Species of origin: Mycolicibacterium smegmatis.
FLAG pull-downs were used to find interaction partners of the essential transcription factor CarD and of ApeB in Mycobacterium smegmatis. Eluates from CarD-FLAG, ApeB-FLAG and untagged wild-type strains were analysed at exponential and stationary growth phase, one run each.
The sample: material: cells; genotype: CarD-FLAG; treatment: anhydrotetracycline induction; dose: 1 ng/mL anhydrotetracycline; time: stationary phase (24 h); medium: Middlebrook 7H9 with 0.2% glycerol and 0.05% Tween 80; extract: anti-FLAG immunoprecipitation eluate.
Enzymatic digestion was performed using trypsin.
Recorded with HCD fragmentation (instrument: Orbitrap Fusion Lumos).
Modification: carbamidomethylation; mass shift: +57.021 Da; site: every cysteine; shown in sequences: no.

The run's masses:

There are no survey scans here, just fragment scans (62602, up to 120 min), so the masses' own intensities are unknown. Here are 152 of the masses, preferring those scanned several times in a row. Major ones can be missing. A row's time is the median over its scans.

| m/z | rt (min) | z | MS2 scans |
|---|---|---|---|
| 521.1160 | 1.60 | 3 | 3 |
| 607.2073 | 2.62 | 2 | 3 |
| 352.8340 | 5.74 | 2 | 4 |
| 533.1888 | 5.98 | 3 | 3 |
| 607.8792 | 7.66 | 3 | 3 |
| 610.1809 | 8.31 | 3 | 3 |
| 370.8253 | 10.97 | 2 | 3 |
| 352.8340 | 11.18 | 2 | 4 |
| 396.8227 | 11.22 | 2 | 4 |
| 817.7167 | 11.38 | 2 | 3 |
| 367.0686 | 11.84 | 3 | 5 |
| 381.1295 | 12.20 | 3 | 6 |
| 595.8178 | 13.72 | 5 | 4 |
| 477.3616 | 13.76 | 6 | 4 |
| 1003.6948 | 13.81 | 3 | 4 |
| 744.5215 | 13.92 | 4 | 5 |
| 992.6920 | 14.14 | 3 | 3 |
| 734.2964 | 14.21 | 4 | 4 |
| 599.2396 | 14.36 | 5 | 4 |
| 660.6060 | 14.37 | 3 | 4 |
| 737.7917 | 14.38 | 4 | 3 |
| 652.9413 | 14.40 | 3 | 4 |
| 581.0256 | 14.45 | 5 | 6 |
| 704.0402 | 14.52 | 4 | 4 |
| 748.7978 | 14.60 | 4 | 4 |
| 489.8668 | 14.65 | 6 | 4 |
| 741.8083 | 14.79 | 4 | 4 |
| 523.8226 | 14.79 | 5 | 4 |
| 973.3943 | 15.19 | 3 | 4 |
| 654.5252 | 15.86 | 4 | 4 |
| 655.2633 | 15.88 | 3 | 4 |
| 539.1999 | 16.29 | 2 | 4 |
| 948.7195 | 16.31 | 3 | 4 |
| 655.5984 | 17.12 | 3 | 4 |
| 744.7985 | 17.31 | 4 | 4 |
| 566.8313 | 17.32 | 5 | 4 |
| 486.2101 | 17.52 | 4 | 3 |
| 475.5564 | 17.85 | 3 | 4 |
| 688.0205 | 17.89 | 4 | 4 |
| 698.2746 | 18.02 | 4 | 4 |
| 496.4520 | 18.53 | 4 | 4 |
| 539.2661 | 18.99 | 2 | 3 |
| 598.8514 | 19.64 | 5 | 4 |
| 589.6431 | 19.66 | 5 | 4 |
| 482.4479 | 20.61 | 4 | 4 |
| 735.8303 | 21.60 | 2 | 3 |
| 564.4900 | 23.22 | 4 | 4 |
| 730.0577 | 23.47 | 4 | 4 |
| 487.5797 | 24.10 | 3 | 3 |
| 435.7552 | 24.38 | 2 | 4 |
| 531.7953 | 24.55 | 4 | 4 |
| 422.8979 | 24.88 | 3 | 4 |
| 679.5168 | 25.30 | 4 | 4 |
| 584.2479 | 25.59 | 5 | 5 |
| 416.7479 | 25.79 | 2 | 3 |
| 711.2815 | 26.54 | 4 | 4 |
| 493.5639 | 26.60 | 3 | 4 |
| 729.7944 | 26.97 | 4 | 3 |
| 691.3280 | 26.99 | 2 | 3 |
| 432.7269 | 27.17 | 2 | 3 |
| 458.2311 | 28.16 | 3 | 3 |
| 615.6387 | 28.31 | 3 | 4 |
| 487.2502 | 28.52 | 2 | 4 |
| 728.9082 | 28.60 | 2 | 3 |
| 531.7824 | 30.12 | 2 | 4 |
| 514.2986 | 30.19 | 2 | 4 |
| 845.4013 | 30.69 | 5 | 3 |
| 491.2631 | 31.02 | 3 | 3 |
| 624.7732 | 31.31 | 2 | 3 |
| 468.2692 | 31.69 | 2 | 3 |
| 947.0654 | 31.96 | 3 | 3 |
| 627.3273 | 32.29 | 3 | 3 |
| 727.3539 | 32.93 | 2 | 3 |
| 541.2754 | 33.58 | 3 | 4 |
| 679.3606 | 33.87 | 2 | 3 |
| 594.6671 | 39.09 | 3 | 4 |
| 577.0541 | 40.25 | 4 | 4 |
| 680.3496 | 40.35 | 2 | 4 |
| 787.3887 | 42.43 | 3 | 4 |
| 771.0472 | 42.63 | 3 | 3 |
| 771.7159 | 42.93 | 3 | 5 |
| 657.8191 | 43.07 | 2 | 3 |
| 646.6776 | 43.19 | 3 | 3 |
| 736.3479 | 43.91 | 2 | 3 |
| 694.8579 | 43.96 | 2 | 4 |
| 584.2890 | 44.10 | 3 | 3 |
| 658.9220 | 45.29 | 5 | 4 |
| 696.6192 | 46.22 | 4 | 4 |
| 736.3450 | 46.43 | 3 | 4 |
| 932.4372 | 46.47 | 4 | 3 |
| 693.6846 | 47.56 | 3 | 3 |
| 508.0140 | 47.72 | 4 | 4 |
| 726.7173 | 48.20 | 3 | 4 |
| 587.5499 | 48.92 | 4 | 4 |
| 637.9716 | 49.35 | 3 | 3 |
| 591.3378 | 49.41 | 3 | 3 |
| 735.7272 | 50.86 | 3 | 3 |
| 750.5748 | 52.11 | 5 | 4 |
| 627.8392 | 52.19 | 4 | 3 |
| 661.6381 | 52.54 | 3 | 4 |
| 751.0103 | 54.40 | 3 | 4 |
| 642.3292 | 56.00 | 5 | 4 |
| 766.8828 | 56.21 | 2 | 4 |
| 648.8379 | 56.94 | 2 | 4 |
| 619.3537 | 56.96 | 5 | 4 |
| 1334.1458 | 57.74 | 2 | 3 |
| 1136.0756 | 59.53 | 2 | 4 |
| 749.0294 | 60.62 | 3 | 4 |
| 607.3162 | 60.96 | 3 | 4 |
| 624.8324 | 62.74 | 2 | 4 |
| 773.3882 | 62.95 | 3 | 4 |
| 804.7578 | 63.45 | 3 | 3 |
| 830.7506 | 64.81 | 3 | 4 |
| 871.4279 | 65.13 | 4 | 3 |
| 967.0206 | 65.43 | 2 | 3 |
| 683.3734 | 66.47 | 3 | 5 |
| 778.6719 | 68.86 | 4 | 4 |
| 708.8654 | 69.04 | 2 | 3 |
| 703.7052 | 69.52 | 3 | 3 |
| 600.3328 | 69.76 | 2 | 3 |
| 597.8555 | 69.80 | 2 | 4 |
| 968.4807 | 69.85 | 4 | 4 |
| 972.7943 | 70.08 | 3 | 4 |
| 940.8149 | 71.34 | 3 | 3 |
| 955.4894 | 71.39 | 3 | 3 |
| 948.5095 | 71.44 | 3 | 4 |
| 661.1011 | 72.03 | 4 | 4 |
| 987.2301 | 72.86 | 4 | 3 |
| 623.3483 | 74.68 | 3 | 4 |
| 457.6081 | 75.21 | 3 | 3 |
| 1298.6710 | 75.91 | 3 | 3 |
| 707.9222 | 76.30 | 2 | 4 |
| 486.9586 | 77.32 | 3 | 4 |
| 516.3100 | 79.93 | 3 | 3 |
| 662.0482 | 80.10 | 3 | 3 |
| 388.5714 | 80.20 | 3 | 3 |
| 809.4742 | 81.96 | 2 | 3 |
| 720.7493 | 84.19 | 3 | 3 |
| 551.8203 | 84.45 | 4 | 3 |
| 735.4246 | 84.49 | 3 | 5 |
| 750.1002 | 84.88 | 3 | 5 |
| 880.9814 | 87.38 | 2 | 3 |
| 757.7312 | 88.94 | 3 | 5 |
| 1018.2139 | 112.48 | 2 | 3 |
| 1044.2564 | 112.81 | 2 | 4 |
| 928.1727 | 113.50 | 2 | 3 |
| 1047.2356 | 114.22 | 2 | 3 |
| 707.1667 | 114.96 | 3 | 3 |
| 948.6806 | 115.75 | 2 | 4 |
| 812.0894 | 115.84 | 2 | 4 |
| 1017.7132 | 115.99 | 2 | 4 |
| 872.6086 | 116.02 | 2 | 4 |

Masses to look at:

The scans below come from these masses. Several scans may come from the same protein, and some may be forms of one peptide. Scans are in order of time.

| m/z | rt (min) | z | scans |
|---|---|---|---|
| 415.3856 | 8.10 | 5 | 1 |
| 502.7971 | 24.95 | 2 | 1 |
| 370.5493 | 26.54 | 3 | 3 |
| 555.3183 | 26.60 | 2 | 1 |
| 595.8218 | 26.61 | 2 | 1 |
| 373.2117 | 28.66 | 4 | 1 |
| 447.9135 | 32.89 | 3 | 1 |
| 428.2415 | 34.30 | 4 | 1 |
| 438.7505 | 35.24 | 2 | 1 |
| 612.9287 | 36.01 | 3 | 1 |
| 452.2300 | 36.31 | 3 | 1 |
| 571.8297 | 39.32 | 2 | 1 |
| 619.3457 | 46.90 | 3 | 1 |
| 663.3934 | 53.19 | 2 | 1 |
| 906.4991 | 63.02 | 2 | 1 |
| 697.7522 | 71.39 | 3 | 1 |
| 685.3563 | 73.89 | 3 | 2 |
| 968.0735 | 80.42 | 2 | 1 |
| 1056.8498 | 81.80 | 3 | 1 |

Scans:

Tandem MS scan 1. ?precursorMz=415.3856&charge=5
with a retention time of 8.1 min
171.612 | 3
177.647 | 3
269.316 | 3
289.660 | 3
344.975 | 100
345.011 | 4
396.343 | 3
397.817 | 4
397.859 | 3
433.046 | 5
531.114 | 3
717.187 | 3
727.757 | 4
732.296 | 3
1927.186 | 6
Best candidate: no confident match

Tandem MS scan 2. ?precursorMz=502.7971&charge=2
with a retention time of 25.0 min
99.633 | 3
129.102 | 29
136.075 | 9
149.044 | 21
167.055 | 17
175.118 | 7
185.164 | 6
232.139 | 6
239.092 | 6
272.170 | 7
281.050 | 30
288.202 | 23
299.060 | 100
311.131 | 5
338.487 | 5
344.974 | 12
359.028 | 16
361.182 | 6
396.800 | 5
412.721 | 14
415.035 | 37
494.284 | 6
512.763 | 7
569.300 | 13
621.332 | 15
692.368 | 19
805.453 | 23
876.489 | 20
Best candidate: KALAFIEGR (99%)
From: HAD-superfamily subfamily IB hydrolase, TIGR01490 (MSMEI_0925, I7F768)
Peak identities:
y1 175.12
y2 232.14
y3 361.18
y5 621.33
y6 692.37
y7 805.45
y8 876.49
p-NH3^2 494.28

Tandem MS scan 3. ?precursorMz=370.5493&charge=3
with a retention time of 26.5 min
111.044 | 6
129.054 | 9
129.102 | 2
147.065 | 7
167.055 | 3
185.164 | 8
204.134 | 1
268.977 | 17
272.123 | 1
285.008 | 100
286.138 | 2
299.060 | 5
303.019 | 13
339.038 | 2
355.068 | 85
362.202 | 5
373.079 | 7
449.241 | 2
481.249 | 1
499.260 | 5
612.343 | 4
Best candidate: LVGDILHGTGK (90%)
From: HAD-superfamily subfamily IB hydrolase, TIGR01490 (MSMEI_0925, I7F768)
Peak identities:
y2 204.13
y4 362.20
y5 499.26
y6 612.34
y9^2 449.24
y1-H2O 129.10
y5-H2O 481.25
a2 185.16

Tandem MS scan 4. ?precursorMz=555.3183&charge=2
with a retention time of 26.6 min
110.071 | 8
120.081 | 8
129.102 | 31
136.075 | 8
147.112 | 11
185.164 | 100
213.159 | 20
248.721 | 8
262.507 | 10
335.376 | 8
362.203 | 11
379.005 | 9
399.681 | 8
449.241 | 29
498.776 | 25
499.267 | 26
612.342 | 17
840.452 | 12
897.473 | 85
Same neutral mass as scan 3, at another charge and at about the same time. The peaks in common include scan 3's y4, y5, y6 and y9^2.
Best candidate: LVGDILHGTGK (99%)
From: HAD-superfamily subfamily IB hydrolase, TIGR01490 (MSMEI_0925, I7F768)
Peak identities:
y1 147.11
y4 362.20
y5 499.27
y6 612.34
y8 840.45
y9 897.47
y9^2 449.24
y10^2 498.78
b2 213.16
y1-H2O 129.10
a2 185.16
imm H 110.07

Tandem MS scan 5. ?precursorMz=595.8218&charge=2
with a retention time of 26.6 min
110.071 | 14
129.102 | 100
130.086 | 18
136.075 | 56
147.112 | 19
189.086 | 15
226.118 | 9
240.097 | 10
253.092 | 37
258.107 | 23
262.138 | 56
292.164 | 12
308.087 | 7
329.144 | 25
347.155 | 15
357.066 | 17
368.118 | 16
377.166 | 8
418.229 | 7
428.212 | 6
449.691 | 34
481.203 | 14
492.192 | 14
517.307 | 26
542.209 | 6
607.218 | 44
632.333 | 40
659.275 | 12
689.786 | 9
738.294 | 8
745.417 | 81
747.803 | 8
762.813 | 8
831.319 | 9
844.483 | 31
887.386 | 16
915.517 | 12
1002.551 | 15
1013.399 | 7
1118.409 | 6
Best candidate: STSAVLDTAAVR (99%)
From: Patatin (MSMEI_5145, I7GF40)
Peak identities:
y5 517.31
y6 632.33
y7 745.42
y8 844.48
y9 915.52
y10 1002.55
b2 189.09
b4 347.16
b3-H2O 258.11
b4-H2O 329.14
b5-H2O 428.21

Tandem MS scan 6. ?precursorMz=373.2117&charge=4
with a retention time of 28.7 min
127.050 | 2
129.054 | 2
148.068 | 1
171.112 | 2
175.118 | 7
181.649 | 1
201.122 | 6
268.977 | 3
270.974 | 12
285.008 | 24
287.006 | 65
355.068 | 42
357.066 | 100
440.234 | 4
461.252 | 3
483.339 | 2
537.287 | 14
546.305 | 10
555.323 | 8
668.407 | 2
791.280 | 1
Best candidate: IGDIGLLRDPGAHR (90%)
From: Selenocysteine-specific translation elongation factor, SelB (MSMEI_1810, I7FYX6)
Peak identities:
y1 175.12
y4 440.23
y5 537.29
y8^2 461.25
y10^2 546.31
b2 171.11

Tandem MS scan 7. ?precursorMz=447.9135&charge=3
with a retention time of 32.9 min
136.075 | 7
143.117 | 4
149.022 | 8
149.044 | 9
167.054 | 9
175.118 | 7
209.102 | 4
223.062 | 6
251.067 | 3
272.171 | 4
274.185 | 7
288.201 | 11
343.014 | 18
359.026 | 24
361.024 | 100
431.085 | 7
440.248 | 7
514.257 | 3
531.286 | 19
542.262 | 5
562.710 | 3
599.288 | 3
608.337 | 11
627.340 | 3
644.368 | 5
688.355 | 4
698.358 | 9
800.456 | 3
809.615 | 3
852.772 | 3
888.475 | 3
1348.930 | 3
Best candidate: GYAHIGVINELR (99%)
From: Patatin (MSMEI_5145, I7GF40)
Peak identities:
y1 175.12
y2 288.20
y4 531.29
y5 644.37
y7 800.46
b6 599.29
b7 698.36
y4-NH3 514.26
y5-NH3 627.34
imm Y 136.08

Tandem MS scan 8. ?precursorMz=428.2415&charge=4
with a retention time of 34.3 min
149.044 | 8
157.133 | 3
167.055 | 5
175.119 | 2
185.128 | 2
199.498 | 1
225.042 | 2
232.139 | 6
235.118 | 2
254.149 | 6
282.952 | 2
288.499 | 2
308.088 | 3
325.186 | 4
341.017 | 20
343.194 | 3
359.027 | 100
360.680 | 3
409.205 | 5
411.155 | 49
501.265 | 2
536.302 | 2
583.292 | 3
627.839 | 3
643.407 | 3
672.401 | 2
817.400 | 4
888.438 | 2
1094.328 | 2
Best candidate: ASIAIPGVIAPHVHDGR (99%)
From: Patatin (MSMEI_5145, I7GF40)
Peak identities:
y1 175.12
y2 232.14
y5 583.29
y6^2 360.68
y7 817.40
y7^2 409.21
y8 888.44
y9^2 501.27
y12^2 627.84
b4 343.19
b3-H2O 254.15
b4-H2O 325.19

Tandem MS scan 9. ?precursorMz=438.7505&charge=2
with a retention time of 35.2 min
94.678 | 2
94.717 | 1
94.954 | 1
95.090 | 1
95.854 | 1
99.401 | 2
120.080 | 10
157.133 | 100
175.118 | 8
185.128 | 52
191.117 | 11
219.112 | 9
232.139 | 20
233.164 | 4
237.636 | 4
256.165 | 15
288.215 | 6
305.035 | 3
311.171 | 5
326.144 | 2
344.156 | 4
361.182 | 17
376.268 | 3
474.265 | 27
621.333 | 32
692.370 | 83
Relative to scan 2, the neutral mass is about 128.09 Da lighter. The peaks in common include scan 2's y1, y2, y3, y5 and y6.
Best candidate: ALAFIEGR (99%)
From: HAD-superfamily subfamily IB hydrolase, TIGR01490 (MSMEI_0925, I7F768)
Peak identities:
y1 175.12
y2 232.14
y3 361.18
y4 474.27
y4^2 237.64
y5 621.33
y5^2 311.17
y6 692.37
b2 185.13
b3 256.17
y3-NH3 344.16
a2 157.13
internal-AF-CO 191.12
internal-AF 219.11
imm F 120.08

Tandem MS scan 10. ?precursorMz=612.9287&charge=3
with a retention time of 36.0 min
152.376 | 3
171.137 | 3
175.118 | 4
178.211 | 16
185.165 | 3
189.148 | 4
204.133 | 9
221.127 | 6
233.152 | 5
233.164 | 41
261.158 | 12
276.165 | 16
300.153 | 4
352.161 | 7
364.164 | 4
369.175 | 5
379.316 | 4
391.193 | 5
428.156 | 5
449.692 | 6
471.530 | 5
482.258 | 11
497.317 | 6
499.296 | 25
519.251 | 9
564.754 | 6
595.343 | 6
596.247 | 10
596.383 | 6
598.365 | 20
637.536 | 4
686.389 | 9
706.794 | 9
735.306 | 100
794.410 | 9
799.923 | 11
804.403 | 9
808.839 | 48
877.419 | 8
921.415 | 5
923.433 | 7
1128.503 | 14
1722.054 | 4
Best candidate: unknown

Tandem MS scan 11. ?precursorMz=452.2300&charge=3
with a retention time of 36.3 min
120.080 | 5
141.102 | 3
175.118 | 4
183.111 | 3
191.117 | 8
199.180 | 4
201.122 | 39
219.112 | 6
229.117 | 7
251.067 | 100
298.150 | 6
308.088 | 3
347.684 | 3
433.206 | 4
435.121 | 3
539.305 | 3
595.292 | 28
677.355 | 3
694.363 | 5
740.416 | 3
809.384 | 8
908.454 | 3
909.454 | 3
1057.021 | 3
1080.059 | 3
Best candidate: DIAFVDVPGHER (99%)
From: Selenocysteine-specific translation elongation factor, SelB (MSMEI_1810, I7FYX6)
Peak identities:
y1 175.12
y5 595.29
y5^2 298.15
y6 694.36
y6^2 347.68
y7 809.38
y8 908.45
b2 229.12
a2 201.12
internal-AF-CO 191.12
internal-AF 219.11
internal-AFVD 433.21
imm F 120.08
y8+i 909.45

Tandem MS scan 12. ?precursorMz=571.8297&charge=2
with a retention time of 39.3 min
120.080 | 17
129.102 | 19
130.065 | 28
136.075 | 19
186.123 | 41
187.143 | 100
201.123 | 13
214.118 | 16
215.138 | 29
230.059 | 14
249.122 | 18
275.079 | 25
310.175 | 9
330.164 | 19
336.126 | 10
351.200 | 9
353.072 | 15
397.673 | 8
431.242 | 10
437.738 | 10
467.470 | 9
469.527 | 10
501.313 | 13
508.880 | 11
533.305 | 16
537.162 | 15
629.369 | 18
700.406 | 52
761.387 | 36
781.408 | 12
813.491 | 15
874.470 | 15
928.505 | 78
Best candidate: TIDIAQAALAR (99%)
From: Patatin (MSMEI_5145, I7GF40)
Peak identities:
y5 501.31
y6 629.37
y7 700.41
y8 813.49
b2 215.14
b3 330.16
a2 187.14

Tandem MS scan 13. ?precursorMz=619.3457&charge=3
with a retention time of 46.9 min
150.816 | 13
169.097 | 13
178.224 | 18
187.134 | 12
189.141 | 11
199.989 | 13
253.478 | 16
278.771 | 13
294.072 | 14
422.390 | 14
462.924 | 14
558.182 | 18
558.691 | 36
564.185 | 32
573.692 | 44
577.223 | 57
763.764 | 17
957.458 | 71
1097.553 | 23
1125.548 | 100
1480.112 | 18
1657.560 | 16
Best candidate: no peptide assigned

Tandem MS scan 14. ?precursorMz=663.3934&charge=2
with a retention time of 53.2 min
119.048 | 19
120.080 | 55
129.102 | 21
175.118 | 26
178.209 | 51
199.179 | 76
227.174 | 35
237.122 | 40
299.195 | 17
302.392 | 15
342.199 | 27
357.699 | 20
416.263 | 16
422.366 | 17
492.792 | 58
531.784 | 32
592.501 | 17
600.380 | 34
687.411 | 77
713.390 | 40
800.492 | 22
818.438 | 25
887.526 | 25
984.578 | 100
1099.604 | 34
Best candidate: LLDPSLSAAGILR (99%)
From: Patatin (MSMEI_5145, I7GF40)
Peak identities:
y1 175.12
y6 600.38
y7 687.41
y8 800.49
y9 887.53
y10 984.58
y10^2 492.79
y11 1099.60
b2 227.17
b3 342.20
a2 199.18

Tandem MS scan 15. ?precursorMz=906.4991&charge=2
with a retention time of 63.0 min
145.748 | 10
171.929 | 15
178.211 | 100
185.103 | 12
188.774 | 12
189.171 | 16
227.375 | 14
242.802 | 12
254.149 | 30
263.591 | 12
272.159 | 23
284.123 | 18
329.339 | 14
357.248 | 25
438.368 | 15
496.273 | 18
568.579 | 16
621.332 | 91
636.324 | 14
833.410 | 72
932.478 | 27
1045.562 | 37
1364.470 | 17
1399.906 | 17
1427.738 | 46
Best candidate: LTGLPDAVLVPDPTTFR (90%)
From: L-glutamine synthetase (MSMEI_5228, I7G7H0)
Peak identities:
y5 621.33
y7 833.41
y8 932.48
y9 1045.56
y13 1427.74
b3 272.16
b3-H2O 254.15
internal-PDA 284.12
internal-PDAVL 496.27

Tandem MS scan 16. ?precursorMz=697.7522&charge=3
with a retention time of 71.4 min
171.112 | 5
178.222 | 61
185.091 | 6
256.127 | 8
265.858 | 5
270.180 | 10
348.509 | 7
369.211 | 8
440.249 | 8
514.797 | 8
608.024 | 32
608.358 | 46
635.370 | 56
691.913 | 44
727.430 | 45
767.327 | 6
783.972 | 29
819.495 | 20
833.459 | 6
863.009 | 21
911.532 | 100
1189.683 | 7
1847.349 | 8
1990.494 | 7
Best candidate: IGVPSALALGALGGALAAVASRR (90%)
From: HAD-superfamily subfamily IB hydrolase, TIGR01490 (MSMEI_0925, I7F768)
Peak identities:
y11^2 514.80
y14^2 635.37
y15^2 691.91
y16^2 727.43
y17^2 783.97
y18^2 819.50
y19^2 863.01
y20^2 911.53
y20^3 608.02
b2 171.11
b3 270.18
internal-PS 185.09
internal-PSA 256.13
internal-PSAL 369.21
internal-PSALA 440.25
y20^3+i 608.36

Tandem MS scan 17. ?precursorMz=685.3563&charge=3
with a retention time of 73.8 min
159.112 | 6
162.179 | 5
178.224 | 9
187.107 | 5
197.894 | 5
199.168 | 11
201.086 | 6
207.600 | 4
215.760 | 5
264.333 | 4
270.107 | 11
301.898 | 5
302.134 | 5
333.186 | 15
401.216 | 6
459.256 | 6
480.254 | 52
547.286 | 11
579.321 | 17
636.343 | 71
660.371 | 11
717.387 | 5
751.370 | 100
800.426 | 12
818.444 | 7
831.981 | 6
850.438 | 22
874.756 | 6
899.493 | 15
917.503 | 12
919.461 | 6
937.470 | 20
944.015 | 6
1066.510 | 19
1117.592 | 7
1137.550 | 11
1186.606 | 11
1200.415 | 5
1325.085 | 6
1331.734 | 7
Best candidate: LGFTGALGTVAESVDGVFTGR (99%)
From: HAD-superfamily subfamily IB hydrolase, TIGR01490 (MSMEI_0925, I7F768)
Peak identities:
y3 333.19
y4 480.25
y5 579.32
y6 636.34
y7 751.37
y8 850.44
y9 937.47
y10 1066.51
y11 1137.55
b6 547.29
b7 660.37
b8 717.39
b9 818.44
b10 917.50
b12 1117.59
y9-H2O 919.46
b4-H2O 401.22
b9-H2O 800.43
b10-H2O 899.49
b13-H2O 1186.61
internal-SV-CO 159.11
internal-SV 187.11
internal-AE 201.09
internal-SVD 302.13

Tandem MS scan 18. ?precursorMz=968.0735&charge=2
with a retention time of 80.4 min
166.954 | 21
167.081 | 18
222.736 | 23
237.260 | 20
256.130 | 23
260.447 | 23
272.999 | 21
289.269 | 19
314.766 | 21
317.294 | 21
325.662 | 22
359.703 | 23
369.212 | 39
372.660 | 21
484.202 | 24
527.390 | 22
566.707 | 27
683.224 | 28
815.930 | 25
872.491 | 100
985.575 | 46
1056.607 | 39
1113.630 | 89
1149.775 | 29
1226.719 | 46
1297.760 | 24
Best candidate: IGVPSALALGALGGALAAVASR (90%)
From: HAD-superfamily subfamily IB hydrolase, TIGR01490 (MSMEI_0925, I7F768)
Peak identities:
y10 872.49
y11 985.58
y12 1056.61
y13 1113.63
y14 1226.72
y15 1297.76
internal-PSA 256.13
internal-PSAL 369.21

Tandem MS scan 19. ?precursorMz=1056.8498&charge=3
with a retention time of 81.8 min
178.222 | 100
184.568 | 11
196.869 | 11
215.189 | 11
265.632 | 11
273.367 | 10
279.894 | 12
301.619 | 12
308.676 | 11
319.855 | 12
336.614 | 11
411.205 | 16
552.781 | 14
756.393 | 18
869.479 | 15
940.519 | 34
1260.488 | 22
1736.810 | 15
Best candidate: CTAYSDSFNDVPMLSLVGTAVAINPDAALR (60%)
From: HAD-superfamily subfamily IB hydrolase, TIGR01490 (MSMEI_0925, I7F768), if the peptide is right
Peak identities:
y7 756.39
y8 869.48
y9 940.52
b11 1260.49

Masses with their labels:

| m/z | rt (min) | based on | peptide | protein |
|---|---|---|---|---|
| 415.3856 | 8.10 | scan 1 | unassigned | - |
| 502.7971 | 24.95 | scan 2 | KALAFIEGR | HAD-superfamily subfamily IB hydrolase, TIGR01490 (I7F768) |
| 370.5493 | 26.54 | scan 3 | LVGDILHGTGK | HAD-superfamily subfamily IB hydrolase, TIGR01490 (I7F768) |
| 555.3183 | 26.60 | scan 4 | LVGDILHGTGK | HAD-superfamily subfamily IB hydrolase, TIGR01490 (I7F768) |
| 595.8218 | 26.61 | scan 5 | STSAVLDTAAVR | Patatin (I7GF40) |
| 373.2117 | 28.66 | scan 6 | IGDIGLLRDPGAHR | Selenocysteine-specific translation elongation factor, SelB (I7FYX6) |
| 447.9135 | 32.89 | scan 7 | GYAHIGVINELR | Patatin (I7GF40) |
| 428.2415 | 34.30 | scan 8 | ASIAIPGVIAPHVHDGR | Patatin (I7GF40) |
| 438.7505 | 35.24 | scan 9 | ALAFIEGR | HAD-superfamily subfamily IB hydrolase, TIGR01490 (I7F768) |
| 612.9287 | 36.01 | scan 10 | unassigned | - |
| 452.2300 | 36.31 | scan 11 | DIAFVDVPGHER | Selenocysteine-specific translation elongation factor, SelB (I7FYX6) |
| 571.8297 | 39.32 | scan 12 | TIDIAQAALAR | Patatin (I7GF40) |
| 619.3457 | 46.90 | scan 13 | unassigned | - |
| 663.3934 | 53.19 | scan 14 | LLDPSLSAAGILR | Patatin (I7GF40) |
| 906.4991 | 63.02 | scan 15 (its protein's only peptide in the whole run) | LTGLPDAVLVPDPTTFR | L-glutamine synthetase (I7G7H0) (rests on one peptide) |
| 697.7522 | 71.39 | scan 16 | IGVPSALALGALGGALAAVASRR | HAD-superfamily subfamily IB hydrolase, TIGR01490 (I7F768) |
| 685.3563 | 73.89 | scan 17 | LGFTGALGTVAESVDGVFTGR | HAD-superfamily subfamily IB hydrolase, TIGR01490 (I7F768) |
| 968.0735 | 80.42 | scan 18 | IGVPSALALGALGGALAAVASR | HAD-superfamily subfamily IB hydrolase, TIGR01490 (I7F768) |
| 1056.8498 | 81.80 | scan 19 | CTAYSDSFNDVPMLSLVGTAVAINPDAALR (uncertain) | HAD-superfamily subfamily IB hydrolase, TIGR01490 (I7F768), if the peptide is right |

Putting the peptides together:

- Scans 2, 3, 4, 9, 16, 17 and 18: 6 peptides of HAD-superfamily subfamily IB hydrolase, TIGR01490 (MSMEI_0925, I7F768). These scans cover residues 118-126, 183-214 and 283-305 of its 309 residues. Scan 19 may belong here too.
- Scans 5, 7, 8, 12 and 14: 5 peptides of Patatin (MSMEI_5145, I7GF40). These scans cover residues 20-31, 76-88, 138-154, 219-230 and 286-296 of its 340 residues.
- Scans 6 and 11: 2 peptides of Selenocysteine-specific translation elongation factor, SelB (MSMEI_1810, I7FYX6). These scans cover residues 52-63 and 301-314 of its 570 residues.